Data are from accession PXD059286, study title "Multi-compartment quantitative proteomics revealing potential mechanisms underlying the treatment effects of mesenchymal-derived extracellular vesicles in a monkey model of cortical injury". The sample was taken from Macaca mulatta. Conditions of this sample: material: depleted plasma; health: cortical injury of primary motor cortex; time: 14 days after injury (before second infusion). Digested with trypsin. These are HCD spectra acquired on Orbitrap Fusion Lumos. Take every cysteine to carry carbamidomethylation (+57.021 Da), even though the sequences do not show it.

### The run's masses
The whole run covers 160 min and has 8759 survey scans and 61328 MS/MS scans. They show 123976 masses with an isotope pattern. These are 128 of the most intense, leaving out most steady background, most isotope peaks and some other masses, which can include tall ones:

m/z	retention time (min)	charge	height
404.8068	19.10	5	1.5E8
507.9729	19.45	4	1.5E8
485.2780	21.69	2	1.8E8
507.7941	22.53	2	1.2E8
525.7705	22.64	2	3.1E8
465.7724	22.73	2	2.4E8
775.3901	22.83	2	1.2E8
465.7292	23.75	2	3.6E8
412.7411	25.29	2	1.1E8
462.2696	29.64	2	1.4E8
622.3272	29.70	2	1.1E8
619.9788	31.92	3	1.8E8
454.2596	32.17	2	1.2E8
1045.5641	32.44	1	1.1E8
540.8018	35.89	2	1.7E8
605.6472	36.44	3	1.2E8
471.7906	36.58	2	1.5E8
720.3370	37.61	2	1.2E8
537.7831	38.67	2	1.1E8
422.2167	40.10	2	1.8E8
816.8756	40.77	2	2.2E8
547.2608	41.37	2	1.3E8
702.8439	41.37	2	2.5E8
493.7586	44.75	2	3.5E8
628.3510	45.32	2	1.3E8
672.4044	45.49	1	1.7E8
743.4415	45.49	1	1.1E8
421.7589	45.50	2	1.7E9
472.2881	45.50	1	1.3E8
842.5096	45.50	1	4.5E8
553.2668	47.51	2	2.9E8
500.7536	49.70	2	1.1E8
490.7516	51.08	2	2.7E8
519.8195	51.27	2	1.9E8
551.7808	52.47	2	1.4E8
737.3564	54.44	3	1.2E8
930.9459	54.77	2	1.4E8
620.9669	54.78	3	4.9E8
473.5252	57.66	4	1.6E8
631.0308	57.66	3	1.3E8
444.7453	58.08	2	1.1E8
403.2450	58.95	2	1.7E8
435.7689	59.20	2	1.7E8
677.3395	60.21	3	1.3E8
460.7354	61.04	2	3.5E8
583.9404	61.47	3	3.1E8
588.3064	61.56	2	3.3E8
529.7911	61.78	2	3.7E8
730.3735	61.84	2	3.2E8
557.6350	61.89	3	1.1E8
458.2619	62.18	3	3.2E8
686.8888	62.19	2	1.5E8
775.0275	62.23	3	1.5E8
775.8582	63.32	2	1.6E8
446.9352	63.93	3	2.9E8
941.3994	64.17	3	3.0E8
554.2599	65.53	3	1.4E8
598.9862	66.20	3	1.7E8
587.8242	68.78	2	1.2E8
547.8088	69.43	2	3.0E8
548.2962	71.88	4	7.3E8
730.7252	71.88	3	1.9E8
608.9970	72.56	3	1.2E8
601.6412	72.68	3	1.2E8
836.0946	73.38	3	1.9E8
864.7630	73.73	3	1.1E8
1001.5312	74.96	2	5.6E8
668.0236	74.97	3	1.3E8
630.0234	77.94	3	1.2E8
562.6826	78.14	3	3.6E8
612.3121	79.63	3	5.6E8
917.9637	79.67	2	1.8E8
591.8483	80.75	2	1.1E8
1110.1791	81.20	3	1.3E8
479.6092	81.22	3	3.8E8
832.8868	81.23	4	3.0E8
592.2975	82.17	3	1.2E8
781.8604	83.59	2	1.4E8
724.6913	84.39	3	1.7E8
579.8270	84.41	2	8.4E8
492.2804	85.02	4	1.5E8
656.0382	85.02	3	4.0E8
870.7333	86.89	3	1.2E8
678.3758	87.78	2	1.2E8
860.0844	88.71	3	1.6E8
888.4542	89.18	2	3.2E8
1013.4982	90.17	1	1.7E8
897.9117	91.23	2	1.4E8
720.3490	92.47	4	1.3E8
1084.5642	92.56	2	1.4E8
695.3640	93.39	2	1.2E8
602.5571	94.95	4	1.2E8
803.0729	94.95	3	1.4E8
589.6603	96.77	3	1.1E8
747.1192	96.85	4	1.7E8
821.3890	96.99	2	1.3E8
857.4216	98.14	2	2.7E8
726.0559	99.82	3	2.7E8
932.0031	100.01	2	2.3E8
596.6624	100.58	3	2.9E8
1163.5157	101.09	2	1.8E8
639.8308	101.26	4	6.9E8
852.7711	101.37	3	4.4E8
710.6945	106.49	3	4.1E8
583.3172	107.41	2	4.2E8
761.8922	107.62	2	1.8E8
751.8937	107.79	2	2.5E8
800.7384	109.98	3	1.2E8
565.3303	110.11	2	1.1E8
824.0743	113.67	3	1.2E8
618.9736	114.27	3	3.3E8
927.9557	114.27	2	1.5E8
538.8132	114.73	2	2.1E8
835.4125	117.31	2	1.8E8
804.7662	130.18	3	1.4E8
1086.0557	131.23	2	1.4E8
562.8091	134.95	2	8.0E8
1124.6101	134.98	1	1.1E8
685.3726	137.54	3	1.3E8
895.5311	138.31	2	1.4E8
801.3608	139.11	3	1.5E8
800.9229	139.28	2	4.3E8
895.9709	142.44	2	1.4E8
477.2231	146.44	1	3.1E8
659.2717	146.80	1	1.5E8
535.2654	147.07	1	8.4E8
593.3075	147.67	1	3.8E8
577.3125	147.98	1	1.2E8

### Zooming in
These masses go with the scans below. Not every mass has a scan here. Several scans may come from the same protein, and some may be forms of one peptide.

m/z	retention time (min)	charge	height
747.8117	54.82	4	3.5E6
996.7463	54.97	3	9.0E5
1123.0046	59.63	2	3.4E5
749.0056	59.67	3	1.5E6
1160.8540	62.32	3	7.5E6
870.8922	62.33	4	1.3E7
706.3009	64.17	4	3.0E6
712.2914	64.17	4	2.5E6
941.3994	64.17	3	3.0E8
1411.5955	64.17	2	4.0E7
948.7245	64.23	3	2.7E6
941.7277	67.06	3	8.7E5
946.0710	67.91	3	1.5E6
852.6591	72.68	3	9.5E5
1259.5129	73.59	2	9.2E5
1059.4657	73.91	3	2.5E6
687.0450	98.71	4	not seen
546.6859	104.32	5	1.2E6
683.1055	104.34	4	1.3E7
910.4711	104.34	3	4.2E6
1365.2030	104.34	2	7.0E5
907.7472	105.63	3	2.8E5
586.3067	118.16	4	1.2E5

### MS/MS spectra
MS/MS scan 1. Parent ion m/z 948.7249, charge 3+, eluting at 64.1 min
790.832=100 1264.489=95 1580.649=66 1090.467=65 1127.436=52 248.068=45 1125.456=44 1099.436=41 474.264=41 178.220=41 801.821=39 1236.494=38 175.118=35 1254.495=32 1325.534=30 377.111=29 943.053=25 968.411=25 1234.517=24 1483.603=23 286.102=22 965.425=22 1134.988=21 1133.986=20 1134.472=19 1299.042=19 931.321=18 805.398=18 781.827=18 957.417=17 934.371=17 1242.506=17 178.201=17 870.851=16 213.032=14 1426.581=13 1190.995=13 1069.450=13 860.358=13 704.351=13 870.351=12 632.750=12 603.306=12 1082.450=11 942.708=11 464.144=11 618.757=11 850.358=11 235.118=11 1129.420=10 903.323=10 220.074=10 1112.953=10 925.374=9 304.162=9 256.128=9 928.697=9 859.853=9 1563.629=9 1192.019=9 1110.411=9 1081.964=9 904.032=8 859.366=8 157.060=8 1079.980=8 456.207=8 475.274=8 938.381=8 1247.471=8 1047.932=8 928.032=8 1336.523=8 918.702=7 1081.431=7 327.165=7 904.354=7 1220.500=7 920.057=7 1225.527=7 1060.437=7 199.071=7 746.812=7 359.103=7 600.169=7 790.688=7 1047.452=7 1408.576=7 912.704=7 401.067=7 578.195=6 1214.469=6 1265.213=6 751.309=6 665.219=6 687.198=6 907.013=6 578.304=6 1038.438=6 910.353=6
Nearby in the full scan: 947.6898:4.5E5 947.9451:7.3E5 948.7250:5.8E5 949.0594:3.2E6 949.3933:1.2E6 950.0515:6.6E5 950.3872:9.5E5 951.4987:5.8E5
Proposed peptides: unidentified

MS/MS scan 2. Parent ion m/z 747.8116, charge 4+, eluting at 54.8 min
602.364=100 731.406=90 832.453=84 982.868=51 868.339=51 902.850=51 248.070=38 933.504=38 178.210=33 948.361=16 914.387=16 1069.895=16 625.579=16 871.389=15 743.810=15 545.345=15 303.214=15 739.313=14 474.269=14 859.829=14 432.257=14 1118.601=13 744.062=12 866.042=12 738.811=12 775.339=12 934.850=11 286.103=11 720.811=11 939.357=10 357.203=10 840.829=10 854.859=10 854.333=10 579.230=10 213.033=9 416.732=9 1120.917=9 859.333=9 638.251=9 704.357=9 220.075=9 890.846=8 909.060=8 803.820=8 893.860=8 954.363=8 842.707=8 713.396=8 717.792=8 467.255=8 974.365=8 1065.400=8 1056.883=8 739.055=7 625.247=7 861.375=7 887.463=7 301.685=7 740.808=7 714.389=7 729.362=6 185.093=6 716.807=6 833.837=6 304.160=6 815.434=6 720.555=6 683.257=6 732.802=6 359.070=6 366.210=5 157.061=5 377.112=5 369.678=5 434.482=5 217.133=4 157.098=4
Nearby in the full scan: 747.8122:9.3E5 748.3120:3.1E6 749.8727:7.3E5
Proposed peptides: not identified

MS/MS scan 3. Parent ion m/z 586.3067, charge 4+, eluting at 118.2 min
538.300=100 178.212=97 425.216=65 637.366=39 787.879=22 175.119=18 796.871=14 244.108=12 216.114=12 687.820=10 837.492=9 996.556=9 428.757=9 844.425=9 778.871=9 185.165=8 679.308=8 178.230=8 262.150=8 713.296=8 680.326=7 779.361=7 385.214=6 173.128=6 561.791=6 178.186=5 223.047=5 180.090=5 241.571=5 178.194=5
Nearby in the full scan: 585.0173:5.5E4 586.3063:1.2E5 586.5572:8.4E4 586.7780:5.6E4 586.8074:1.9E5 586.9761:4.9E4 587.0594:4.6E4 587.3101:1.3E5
Proposed peptides:
* EFTHLGKEDFTSLSLVLYSR, 0.90
Peak labels: 175.119 y1, 262.150 y2, 425.216 y3, 538.300 y4, 637.366 y5, 687.820 b12-H2O++, 787.879 b14-H2O++, 837.492 y7, 844.425 b15-H2O++

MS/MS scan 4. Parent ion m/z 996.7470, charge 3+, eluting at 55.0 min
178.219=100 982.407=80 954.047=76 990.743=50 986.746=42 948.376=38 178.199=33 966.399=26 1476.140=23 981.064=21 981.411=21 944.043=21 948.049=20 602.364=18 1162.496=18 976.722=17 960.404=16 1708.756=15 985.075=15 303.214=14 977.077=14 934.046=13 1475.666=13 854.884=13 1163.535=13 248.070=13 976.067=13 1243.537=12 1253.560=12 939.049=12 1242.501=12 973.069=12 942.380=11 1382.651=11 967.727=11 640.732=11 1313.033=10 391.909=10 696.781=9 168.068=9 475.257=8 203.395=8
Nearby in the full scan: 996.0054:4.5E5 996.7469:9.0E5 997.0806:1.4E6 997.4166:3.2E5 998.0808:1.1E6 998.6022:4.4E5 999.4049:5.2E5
Proposed peptides: no peptide assigned

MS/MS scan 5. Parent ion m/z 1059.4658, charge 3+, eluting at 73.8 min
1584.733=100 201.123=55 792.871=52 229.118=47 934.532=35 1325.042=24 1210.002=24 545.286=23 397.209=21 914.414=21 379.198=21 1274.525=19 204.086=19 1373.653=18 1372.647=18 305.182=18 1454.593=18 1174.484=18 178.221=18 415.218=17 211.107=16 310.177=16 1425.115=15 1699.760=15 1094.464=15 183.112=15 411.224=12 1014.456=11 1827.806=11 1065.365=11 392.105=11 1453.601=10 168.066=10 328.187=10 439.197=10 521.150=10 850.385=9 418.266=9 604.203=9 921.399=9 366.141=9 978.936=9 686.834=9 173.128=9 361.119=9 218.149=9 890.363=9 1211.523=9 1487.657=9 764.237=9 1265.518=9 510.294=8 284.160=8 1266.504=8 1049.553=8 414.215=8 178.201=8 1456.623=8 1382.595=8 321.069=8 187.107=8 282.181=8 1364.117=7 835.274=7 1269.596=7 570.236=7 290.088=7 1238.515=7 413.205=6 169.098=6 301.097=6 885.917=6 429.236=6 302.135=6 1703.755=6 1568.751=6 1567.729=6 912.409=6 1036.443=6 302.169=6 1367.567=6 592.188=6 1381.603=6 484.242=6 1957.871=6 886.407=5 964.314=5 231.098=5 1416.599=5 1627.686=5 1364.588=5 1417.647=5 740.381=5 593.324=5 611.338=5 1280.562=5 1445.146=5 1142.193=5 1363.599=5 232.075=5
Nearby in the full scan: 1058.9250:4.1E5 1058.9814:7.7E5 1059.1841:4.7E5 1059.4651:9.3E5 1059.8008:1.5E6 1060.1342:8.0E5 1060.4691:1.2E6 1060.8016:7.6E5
Proposed peptides:
* EVVSLTEACCAEGADPDCYDTRTSALSAK, 0.99
Peak labels: 169.098 int. VS-H2O, 187.107 int. VS, 201.123 a2, 211.107 b2-H2O, 218.149 y2, 229.118 b2, 231.098 int. TE, 232.075 int. AC, 284.160 int. SLT-H2O, 302.135 int. TEA, 302.169 int. SLT, 305.182 y3, 310.177 b3-H2O, 321.069 int. CC, 328.187 b3, 361.119 int. EAC, 392.105 int. ACC, 397.209 b4-H2O, 415.218 b4, 418.266 y4, 510.294 b5-H2O, 521.150 int. EACC, 611.338 b6-H2O, 686.834 y12++, 740.381 b7-H2O, 792.871 y14++, 850.385 y15++, 914.414 y17++, 934.532 y9, 978.936 y18++, 1014.456 y19++, 1049.553 y10, 1094.464 y20++, 1174.484 y21++, 1210.002 y22++, 1265.518 y23-H2O++, 1274.525 y23++, 1325.042 y24++, 1372.647 y12, 1373.653 y12 13C, 1381.603 y25++, 1416.599 y26-NH3++, 1425.115 y26++, 1584.733 y14, 1699.760 y15, 1827.806 y17

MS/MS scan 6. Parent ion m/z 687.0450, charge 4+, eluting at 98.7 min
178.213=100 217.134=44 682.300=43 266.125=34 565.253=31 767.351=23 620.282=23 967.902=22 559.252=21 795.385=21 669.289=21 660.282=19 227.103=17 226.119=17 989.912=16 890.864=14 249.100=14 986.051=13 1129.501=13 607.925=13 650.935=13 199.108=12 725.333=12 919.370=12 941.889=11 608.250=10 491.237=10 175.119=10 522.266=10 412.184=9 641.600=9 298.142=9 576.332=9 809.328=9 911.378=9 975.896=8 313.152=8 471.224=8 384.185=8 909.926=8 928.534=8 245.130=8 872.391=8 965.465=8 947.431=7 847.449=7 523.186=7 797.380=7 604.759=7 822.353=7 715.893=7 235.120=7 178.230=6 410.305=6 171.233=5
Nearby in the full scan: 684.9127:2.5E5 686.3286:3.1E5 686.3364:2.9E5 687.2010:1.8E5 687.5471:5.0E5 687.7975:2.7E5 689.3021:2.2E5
Proposed peptides:
* HQPQEFPTYVEPTNDEICEAFR + a calcium ion in place of two protons (+37.947 Da) (site open), 0.90
Peak labels: 175.119 y1, 249.100 b2-NH3, 266.125 b2, 313.152 int. PTN, 491.237 b4, 522.266 y4, 620.282 b5, 682.300 y5, 767.351 b6, 795.385 y6, 809.328 y13++, 890.864 y14++, 911.378 b15++, 947.431 b8-H2O, 965.465 b8, 975.896 b16++, 989.912 y16++

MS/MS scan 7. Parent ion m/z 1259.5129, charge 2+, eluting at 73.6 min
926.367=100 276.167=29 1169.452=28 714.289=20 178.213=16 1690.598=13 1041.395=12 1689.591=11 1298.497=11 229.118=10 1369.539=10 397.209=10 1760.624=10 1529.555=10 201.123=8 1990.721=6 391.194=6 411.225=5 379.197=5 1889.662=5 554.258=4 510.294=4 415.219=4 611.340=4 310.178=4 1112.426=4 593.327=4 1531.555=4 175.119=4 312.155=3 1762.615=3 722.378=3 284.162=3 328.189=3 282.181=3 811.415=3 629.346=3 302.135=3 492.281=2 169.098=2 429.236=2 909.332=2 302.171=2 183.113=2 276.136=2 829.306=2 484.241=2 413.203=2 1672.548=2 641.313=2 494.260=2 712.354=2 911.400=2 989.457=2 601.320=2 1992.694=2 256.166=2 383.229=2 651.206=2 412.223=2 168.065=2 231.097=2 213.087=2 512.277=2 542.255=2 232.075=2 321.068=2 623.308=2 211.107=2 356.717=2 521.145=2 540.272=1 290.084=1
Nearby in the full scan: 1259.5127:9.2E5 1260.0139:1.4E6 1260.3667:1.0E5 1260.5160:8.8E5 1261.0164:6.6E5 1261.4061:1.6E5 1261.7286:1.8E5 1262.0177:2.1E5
Against scan 5, the neutral mass is about 658.36 Da lighter. Recurring here: that scan's b2, b3 and b4. Shifted by that mass: that scan's y9 to 276.167 (y2 here), y10 to 391.194 (y3 here), y12 to 714.289 (y5 here), y14 to 926.367 (y7 here), y15 to 1041.395 (y8 here).
Proposed peptides:
* EVVSLTEACCAEGADPDCYDTR, 0.99
Peak labels: 175.119 y1, 201.123 a2, 211.107 b2-H2O, 213.087 int. DP, 229.118 b2, 231.097 int. TE, 232.075 int. AC, 276.167 y2, 284.162 int. SLT-H2O, 302.135 int. TEA, 302.171 int. SLT, 310.178 b3-H2O, 321.068 int. CC, 328.189 b3, 391.194 y3, 397.209 b4-H2O, 415.219 b4, 510.294 b5-H2O, 521.145 int. EACC, 554.258 y4, 611.340 b6-H2O, 629.346 b6, 651.206 int. PDCYD, 714.289 y5, 811.415 b8-H2O, 829.306 y6, 909.332 y7-NH3, 926.367 y7, 989.457 b9, 1041.395 y8, 1112.426 y9, 1169.452 y10, 1298.497 y11, 1369.539 y12, 1529.555 y13, 1672.548 y14-NH3, 1689.591 y14, 1690.598 y14 13C, 1760.624 y15, 1889.662 y16, 1990.721 y17

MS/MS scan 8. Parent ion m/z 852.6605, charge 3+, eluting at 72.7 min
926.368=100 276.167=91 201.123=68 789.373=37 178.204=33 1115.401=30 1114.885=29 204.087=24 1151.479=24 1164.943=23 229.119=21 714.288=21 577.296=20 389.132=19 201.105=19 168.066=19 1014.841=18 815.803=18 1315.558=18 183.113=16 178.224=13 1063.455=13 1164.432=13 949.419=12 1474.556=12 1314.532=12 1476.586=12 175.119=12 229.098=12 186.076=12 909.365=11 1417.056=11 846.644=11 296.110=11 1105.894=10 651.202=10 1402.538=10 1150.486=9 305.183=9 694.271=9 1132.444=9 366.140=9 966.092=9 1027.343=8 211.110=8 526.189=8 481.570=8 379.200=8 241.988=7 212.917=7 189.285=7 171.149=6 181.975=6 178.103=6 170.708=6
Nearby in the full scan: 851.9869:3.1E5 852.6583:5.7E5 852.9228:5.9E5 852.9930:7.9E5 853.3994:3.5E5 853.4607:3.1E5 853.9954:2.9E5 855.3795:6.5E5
Proposed peptides:
* EVVSLTEACCAEGADPDCYDTR plus a calcium ion in place of two protons (+37.947 Da), site not determined, 0.40
* something unlisted, 0.60
Peak labels: 175.119 y1, 201.123 a2, 211.110 b2-H2O, 229.119 b2, 276.167 y2, 714.288 y5, 926.368 y7, 1014.841 y17++, 1105.894 y19-H2O++, 1164.432 y20++, 1164.943 y20++ 13C

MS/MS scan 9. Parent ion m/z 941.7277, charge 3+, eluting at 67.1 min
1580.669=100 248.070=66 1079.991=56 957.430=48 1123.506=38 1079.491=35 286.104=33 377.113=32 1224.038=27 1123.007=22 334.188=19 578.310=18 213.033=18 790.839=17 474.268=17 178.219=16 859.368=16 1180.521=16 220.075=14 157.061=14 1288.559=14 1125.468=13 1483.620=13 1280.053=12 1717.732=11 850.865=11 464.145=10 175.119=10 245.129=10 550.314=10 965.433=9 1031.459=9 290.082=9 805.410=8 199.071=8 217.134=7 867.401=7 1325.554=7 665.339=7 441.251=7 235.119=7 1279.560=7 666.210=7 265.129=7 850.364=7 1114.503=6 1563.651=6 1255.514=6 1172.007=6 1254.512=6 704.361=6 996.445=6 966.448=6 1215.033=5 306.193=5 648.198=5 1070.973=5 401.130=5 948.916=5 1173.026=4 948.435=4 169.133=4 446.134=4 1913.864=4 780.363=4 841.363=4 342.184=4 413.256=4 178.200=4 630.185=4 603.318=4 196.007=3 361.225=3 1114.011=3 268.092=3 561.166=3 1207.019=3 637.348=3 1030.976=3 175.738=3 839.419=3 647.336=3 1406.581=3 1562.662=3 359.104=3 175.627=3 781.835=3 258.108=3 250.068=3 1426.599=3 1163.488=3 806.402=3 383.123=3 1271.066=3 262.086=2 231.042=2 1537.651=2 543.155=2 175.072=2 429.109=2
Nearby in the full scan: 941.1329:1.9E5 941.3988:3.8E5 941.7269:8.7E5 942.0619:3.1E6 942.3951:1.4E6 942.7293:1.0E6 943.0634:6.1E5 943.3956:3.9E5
Proposed peptides:
* SCESN(deam)SPFPVHPGTAECCTTEGLER, 0.98
Peak labels: 175.119 y1, 217.134 int. PF-CO, 220.075 a2, 235.119 int. HP, 245.129 int. PF, 248.070 b2, 262.086 int. CT, 290.082 int. CE, 334.188 int. PVH, 342.184 int. PFP, 359.104 b3-H2O, 377.113 b3, 441.251 int. PFPV, 446.134 b4-H2O, 464.145 b4, 474.268 y4, 561.166 b5-H2O, 578.310 int. PFPVH, 648.198 b6-H2O, 666.210 b6, 704.361 y6, 781.835 y14-H2O++, 790.839 y14++, 805.410 y7, 850.364 y15-H2O++, 850.865 y15-H2O++ 13C, 859.368 y15++, 948.916 y17-NH3++, 957.430 y17++, 965.433 y8, 1070.973 y19-NH3++, 1079.491 y19++, 1079.991 y19++ 13C, 1114.011 y20-H2O++, 1114.503 y20-NH3++, 1123.007 y20++, 1123.506 y20++ 13C, 1125.468 y9, 1172.007 y21-NH3++, 1180.521 y21++, 1215.033 y22-H2O++, 1224.038 y22++, 1254.512 y10, 1255.514 y10 13C, 1279.560 y23-H2O++, 1280.053 y23-NH3++, 1288.559 y23++, 1325.554 y11, 1426.599 y12, 1483.620 y13, 1562.662 y14-H2O, 1563.651 y14-NH3, 1580.669 y14, 1717.732 y15, 1913.864 y17

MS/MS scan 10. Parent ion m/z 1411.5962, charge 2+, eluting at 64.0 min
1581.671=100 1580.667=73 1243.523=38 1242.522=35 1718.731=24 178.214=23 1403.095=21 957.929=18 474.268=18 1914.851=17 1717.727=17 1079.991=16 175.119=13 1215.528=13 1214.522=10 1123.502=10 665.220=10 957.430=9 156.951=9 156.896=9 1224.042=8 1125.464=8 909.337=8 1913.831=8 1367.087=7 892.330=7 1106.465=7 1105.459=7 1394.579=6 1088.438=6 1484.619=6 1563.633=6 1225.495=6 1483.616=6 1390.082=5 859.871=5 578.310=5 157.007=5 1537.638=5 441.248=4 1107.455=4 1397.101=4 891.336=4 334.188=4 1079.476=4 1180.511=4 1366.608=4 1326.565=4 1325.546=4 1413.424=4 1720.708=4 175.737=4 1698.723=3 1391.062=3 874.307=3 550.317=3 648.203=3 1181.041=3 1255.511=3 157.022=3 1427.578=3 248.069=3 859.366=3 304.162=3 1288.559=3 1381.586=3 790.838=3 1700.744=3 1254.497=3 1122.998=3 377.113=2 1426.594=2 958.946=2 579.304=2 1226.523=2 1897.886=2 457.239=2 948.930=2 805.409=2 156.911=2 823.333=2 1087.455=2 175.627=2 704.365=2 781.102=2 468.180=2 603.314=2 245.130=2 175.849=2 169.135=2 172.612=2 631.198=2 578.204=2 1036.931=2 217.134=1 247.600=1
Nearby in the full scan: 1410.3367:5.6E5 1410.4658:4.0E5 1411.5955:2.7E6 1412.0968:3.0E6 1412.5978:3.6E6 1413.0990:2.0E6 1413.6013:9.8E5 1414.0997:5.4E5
Compared with scan 9, this peptide measures about 0.98 Da lighter. The peaks in common include that scan's y14, y14++, y15, y15++, y17, y17++, y19++ and y20++. Shifted by that mass: scan 9's b6 to 665.220.
Proposed peptides:
* SCESNSPFPVHPGTAECCTTEGLER, 0.99
Peak labels: 175.119 y1, 217.134 int. PF-CO, 245.130 int. PF, 248.069 b2, 304.162 y2, 334.188 int. PVH, 377.113 b3, 441.248 int. PFPV, 457.239 y4-NH3, 474.268 y4, 578.310 int. PFPVH, 603.314 y5, 665.220 b6, 704.365 y6, 790.838 y14++, 805.409 y7, 859.366 y15++, 859.871 y15++ 13C, 891.336 b8-H2O, 909.337 b8, 957.430 y17++, 957.929 y17++ 13C, 1079.476 y19++, 1087.455 b10-H2O, 1088.438 b10-NH3, 1105.459 b10, 1106.465 b10 13C, 1107.455 y9-H2O, 1122.998 y20++, 1125.464 y9, 1214.522 y22-H2O++, 1225.495 b11-NH3, 1242.522 b11, 1243.523 b11 13C, 1254.497 y10, 1255.511 y10 13C, 1325.546 y11, 1403.095 parent-NH3++, 1426.594 y12, 1483.616 y13, 1484.619 y13 13C, 1563.633 y14-NH3, 1580.667 y14, 1581.671 y14 13C, 1717.727 y15, 1718.731 y15 13C, 1913.831 y17

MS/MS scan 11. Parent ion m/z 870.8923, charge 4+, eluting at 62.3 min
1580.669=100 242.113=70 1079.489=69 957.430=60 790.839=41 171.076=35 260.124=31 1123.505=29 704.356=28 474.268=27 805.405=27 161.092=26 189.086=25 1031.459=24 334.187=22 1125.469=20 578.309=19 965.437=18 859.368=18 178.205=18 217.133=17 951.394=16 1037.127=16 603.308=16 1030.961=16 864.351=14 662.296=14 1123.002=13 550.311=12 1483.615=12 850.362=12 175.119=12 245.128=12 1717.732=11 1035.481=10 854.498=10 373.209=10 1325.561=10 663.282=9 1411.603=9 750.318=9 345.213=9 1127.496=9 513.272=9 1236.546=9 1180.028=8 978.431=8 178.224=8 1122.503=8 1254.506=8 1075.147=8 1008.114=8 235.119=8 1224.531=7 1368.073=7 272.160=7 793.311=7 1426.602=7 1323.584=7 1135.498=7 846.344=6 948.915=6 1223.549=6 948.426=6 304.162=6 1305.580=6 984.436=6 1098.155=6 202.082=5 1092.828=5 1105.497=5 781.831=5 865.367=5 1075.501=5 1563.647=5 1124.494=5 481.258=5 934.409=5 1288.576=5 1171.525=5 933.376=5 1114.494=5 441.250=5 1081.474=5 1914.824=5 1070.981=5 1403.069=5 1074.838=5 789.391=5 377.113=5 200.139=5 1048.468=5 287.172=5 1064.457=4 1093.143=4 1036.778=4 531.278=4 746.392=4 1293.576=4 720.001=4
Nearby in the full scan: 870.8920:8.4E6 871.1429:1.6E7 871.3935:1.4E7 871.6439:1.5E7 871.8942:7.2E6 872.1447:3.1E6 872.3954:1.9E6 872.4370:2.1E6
Relative to scan 10, this peptide measures about 658.36 Da heavier. Shared peaks include that scan's y13, y14, y14++, y15, y15++, y17++, y19++ and y20++. Moved by the same mass: scan 10's b3 to 1035.481 (b10 here), b6 to 1323.584 (b13 here).
Proposed peptides:
* TSALSAKSCESNSPFPVHPGTAECCTTEGLER, 0.99
Peak labels: 161.092 a2, 171.076 b2-H2O, 175.119 y1, 189.086 b2, 200.139 int. AK, 202.082 int. SN, 217.133 int. PF-CO, 235.119 int. HP, 242.113 b3-H2O, 245.128 int. PF, 260.124 b3, 272.160 int. SAL, 287.172 int. SAK, 304.162 y2, 334.187 int. PVH, 345.213 a4, 373.209 b4, 377.113 int. SCE, 441.250 int. PFPV, 474.268 y4, 481.258 int. FPVH, 513.272 b6-H2O, 531.278 b6, 578.309 int. PFPVH, 603.308 y5, 662.296 b13++, 663.282 y11++, 704.356 y6, 720.001 y19+++, 746.392 b8, 781.831 y14-H2O++, 790.839 y14++, 805.405 y7, 850.362 y15-H2O++, 859.368 y15++, 948.915 y17-NH3++, 957.430 y17++, 965.437 y8, 1030.961 y18++, 1031.459 y18++ 13C, 1035.481 b10, 1036.778 y28+++, 1070.981 y19-NH3++, 1079.489 y19++, 1098.155 y30+++, 1105.497 b11-NH3, 1114.494 y20-NH3++, 1122.503 b11, 1123.002 y20++, 1123.505 y20++ 13C, 1125.469 y9, 1171.525 y21-NH3++, 1180.028 y21++, 1223.549 y22++, 1236.546 b12, 1254.506 y10, 1305.580 b13-H2O, 1323.584 b13, 1325.561 y11, 1368.073 y24++, 1403.069 y25-NH3++, 1411.603 y25++, 1426.602 y12, 1483.615 y13, 1563.647 y14-NH3, 1580.669 y14, 1717.732 y15

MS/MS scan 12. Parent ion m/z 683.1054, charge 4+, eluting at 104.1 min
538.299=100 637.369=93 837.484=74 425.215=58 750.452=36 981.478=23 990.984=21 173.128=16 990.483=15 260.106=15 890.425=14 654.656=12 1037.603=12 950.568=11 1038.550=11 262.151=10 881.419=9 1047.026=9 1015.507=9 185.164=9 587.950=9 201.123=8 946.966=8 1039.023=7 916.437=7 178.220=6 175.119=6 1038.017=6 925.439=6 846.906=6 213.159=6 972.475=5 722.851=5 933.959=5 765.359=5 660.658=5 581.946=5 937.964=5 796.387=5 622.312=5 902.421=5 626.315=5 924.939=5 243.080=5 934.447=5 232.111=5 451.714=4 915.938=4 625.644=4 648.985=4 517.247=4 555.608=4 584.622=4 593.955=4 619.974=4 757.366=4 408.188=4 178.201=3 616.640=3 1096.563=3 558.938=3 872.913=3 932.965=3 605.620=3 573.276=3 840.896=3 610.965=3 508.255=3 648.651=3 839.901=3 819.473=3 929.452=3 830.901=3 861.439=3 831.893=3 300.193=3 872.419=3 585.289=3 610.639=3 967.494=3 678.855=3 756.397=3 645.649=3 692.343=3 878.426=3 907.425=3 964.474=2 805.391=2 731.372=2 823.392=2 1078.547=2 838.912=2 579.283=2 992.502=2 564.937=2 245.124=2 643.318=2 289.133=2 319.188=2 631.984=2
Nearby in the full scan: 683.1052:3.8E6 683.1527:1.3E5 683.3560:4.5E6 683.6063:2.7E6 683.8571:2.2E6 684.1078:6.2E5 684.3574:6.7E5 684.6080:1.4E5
Relative to scan 3, this peptide measures about 387.19 Da heavier. Recurring here: that scan's y1, y2, y3, y4, y5 and y7.
Proposed peptides:
* VCKEFTHLGKEDFTSLSLVLYSR, 0.99
Peak labels: 173.128 int. SL-CO, 175.119 y1, 185.164 int. LV-CO, 201.123 int. SL, 213.159 int. LV, 232.111 a2, 245.124 y2-NH3, 260.106 b2, 262.151 y2, 289.133 int. CK, 300.193 int. SLV, 319.188 y5++, 408.188 y3-NH3, 425.215 y3, 451.714 b7++, 508.255 b8++, 517.247 b4, 538.299 y4, 564.937 b14+++, 593.955 b15+++, 637.369 y5, 660.658 b17+++, 678.855 parent-NH3++++, 722.851 b12++, 731.372 b19+++, 750.452 y6, 756.397 y13-H2O++, 765.359 b6, 796.387 b13++, 819.473 y7-H2O, 837.484 y7, 846.906 b14++, 881.419 b15-H2O++, 890.425 b15++, 902.421 b7, 937.964 b16-H2O++, 946.966 b16++, 950.568 y8, 981.478 b17-H2O++, 990.483 b17++, 990.984 b17++ 13C, 1015.507 b8, 1037.603 y9, 1038.017 b18-H2O++, 1047.026 b18++, 1096.563 b19++

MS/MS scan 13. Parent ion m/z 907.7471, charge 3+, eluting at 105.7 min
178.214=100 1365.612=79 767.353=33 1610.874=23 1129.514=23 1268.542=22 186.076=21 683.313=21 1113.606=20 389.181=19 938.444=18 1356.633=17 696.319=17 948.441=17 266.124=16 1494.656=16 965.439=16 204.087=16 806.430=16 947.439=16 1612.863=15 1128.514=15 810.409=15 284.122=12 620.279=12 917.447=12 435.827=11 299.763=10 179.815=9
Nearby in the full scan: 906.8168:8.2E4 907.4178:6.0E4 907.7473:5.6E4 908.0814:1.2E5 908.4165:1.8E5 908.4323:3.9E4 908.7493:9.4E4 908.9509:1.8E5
Proposed peptides:
* HQPQEFPTYVEPTNDEICE(me)AFR, 0.25
* HQPQEFPTYVEPTNDEICEAFR(me), 0.10
* something unlisted, 0.65
Peak labels (first sequence): 266.124 b2, 620.279 b5, 683.313 y11++, 696.319 y5, 767.353 b6, 938.444 y7, 947.439 b8-H2O, 948.441 b8-H2O 13C, 965.439 b8, 1128.514 b9, 1268.542 y10, 1356.633 b11, 1365.612 y11, 1494.656 y12

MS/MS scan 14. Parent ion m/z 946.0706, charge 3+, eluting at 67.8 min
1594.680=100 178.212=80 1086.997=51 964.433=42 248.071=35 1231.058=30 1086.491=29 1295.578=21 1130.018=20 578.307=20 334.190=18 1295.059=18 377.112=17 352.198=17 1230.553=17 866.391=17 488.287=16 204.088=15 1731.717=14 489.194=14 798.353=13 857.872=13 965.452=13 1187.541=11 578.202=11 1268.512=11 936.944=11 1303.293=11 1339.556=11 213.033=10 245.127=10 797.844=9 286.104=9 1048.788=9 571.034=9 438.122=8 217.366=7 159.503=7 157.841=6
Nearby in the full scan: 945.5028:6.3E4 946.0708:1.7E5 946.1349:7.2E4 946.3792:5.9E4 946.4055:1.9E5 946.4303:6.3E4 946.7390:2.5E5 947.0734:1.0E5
Proposed peptides:
* SCESNSPFPVHPGTAECCTTEGLE(me)R, 0.25
* SCESNSPFPVHPGTAECCTTEGLER(me), 0.10
* something unlisted, 0.65
Peak labels (first sequence): 245.127 int. PF, 248.071 b2, 334.190 int. PVH, 377.112 b3, 488.287 y4, 578.307 int. PFPVH, 797.844 y14++, 798.353 y14++ 13C, 857.872 y15-NH3++, 866.391 y15++, 964.433 y17++, 1086.491 y19++, 1086.997 y19++ 13C, 1130.018 y20++, 1230.553 y22++, 1231.058 y22++ 13C, 1268.512 y10, 1295.059 y23++, 1339.556 b12, 1594.680 y14, 1731.717 y15

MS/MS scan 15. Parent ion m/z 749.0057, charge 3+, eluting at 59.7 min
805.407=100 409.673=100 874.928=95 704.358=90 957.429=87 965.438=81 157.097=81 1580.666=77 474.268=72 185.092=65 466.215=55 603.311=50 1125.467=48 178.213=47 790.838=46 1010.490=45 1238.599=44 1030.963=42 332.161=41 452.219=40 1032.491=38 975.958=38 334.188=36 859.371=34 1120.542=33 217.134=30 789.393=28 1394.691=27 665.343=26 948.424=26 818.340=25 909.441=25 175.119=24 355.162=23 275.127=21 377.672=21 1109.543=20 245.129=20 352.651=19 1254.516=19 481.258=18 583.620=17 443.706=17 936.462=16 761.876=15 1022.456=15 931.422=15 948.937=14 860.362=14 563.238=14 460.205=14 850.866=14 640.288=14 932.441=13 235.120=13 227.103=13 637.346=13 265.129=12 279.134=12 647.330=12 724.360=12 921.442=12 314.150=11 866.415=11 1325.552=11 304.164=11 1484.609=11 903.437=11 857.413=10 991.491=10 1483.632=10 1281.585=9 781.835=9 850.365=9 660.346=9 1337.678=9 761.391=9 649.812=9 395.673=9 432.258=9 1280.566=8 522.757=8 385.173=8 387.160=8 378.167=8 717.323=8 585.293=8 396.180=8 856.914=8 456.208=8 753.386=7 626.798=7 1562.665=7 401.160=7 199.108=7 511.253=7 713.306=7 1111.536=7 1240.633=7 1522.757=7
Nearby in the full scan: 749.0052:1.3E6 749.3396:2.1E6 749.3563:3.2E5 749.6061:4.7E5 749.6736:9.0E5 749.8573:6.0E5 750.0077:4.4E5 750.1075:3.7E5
Compared with scan 10, the neutral mass is about 577.18 Da lighter. The peaks in common include scan 10's y9, y10, y11, y13, y14, y14++, y15++ and y17++. Moved by the same mass: that scan's b8 to 332.161 (b3 here), b11 to 665.343 (b6 here).
Proposed peptides:
* SPFPVHPGTAECCTTEGLER, 0.99
Peak labels: 157.097 a2, 175.119 y1, 185.092 b2, 217.134 int. PF-CO, 235.120 int. HP, 245.129 int. PF, 304.164 y2, 314.150 b3-H2O, 332.161 b3, 334.188 int. PVH, 456.208 int. PGTAE, 474.268 y4, 481.258 int. FPVH, 563.238 y9++, 585.293 y5-H2O, 603.311 y5, 637.346 a6, 647.330 b6-H2O, 665.343 b6, 704.358 y6, 781.835 y14-H2O++, 790.838 y14++, 805.407 y7, 850.365 y15-H2O++, 850.866 y15-H2O++ 13C, 859.371 y15++, 957.429 y17++, 965.438 y8, 991.491 b10, 1022.456 y18-NH3++, 1030.963 y18++, 1120.542 b11, 1125.467 y9, 1254.516 y10, 1280.566 b12, 1325.552 y11, 1483.632 y13, 1562.665 y14-H2O, 1580.666 y14

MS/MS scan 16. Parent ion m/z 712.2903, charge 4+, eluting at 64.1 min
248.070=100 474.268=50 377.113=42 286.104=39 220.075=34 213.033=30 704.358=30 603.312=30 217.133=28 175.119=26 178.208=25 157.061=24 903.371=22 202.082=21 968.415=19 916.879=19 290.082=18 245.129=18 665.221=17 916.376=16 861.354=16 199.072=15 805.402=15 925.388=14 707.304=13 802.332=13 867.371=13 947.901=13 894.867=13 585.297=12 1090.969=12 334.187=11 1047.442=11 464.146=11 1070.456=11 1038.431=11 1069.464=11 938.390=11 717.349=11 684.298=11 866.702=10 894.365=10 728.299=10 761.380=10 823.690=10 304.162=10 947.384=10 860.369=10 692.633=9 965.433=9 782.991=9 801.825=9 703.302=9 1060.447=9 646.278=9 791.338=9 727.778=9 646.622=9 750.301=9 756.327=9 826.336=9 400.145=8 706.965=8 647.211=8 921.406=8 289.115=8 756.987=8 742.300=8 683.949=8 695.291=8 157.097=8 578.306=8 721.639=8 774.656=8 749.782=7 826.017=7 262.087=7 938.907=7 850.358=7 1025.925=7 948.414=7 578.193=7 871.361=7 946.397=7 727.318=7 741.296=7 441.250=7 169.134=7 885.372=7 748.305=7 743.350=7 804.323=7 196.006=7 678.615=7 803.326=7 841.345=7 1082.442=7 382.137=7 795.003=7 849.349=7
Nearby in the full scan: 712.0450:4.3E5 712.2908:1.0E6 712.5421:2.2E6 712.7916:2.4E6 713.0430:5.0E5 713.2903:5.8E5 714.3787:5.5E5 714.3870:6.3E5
Relative to scan 10, the neutral mass is about 23.95 Da heavier. The peaks in common include scan 10's b3, b6, y1, y2, y4, y5, y6 and y7.
Proposed peptides:
* SCESNSPFPVHPGTAECCTTEGLER with an aluminium ion in place of three protons (+23.958 Da); the site is not settled, 0.90
Peak labels: 175.119 y1, 220.075 a2, 248.070 b2, 289.115 int. SNS, 304.162 y2, 334.187 int. PVH, 377.113 b3, 441.250 int. PFPV, 464.146 b4, 474.268 y4, 578.193 b5, 578.306 int. PFPVH, 585.297 y5-H2O, 603.312 y5, 647.211 b6-H2O, 665.221 b6, 704.358 y6, 756.987 y20+++, 795.003 y21+++, 805.402 y7, 861.354 b16++, 948.414 y8-NH3, 965.433 y8

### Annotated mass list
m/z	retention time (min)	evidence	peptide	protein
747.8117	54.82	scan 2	unlabelled	-
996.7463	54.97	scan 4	unlabelled	-
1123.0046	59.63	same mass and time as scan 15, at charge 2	SPFPVHPGTAECCTTEGLER	Vitamin D-binding protein (G7MT44)
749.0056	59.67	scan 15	SPFPVHPGTAECCTTEGLER	Vitamin D-binding protein (G7MT44)
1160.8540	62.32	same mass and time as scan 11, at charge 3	TSALSAKSCESNSPFPVHPGTAECCTTEGLER	Vitamin D-binding protein (G7MT44)
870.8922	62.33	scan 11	TSALSAKSCESNSPFPVHPGTAECCTTEGLER	Vitamin D-binding protein (G7MT44)
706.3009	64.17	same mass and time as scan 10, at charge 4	SCESNSPFPVHPGTAECCTTEGLER	Vitamin D-binding protein (G7MT44)
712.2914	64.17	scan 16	SCESNSPFPVHPGTAECCTTEGLER and an aluminium ion in place of three protons (+23.958 Da), position not fixed by the fragments	Vitamin D-binding protein (G7MT44)
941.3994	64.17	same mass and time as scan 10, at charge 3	SCESNSPFPVHPGTAECCTTEGLER	Vitamin D-binding protein (G7MT44)
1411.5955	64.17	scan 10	SCESNSPFPVHPGTAECCTTEGLER	Vitamin D-binding protein (G7MT44)
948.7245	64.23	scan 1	unlabelled	-
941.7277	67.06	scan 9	SCESN(deam)SPFPVHPGTAECCTTEGLER	Vitamin D-binding protein (G7MT44)
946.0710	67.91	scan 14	SCESNSPFPVHPGTAECCTTEGLE(me)R (only a guess)	Vitamin D-binding protein (G7MT44), if the peptide is right
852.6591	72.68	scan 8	EVVSLTEACCAEGADPDCYDTR plus a calcium ion in place of two protons (+37.947 Da), site not determined (only a guess)	Vitamin D-binding protein (G7MT44), if the peptide is right
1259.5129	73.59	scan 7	EVVSLTEACCAEGADPDCYDTR	Vitamin D-binding protein (G7MT44)
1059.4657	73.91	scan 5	EVVSLTEACCAEGADPDCYDTRTSALSAK	Vitamin D-binding protein (G7MT44)
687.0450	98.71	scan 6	HQPQEFPTYVEPTNDEICEAFR with a calcium ion in place of two protons (+37.947 Da); the site is not settled	Vitamin D-binding protein (G7MT44)
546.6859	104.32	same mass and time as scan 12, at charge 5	VCKEFTHLGKEDFTSLSLVLYSR	Vitamin D-binding protein (G7MT44)
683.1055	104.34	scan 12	VCKEFTHLGKEDFTSLSLVLYSR	Vitamin D-binding protein (G7MT44)
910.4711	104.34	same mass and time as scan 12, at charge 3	VCKEFTHLGKEDFTSLSLVLYSR	Vitamin D-binding protein (G7MT44)
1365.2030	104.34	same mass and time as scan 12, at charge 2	VCKEFTHLGKEDFTSLSLVLYSR	Vitamin D-binding protein (G7MT44)
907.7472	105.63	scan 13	HQPQEFPTYVEPTNDEICE(me)AFR (only a guess)	Vitamin D-binding protein (G7MT44), if the peptide is right
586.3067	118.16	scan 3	EFTHLGKEDFTSLSLVLYSR	Vitamin D-binding protein (G7MT44)

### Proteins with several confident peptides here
- Scans 3, 5, 6, 7, 9, 10, 11, 12, 15 and 16: 8 peptides of Vitamin D-binding protein (GC, G7MT44). These scans cover residues 44-66, 82-135 and 144-165 of its 490 residues. Scans 8, 13 and 14 may belong here too.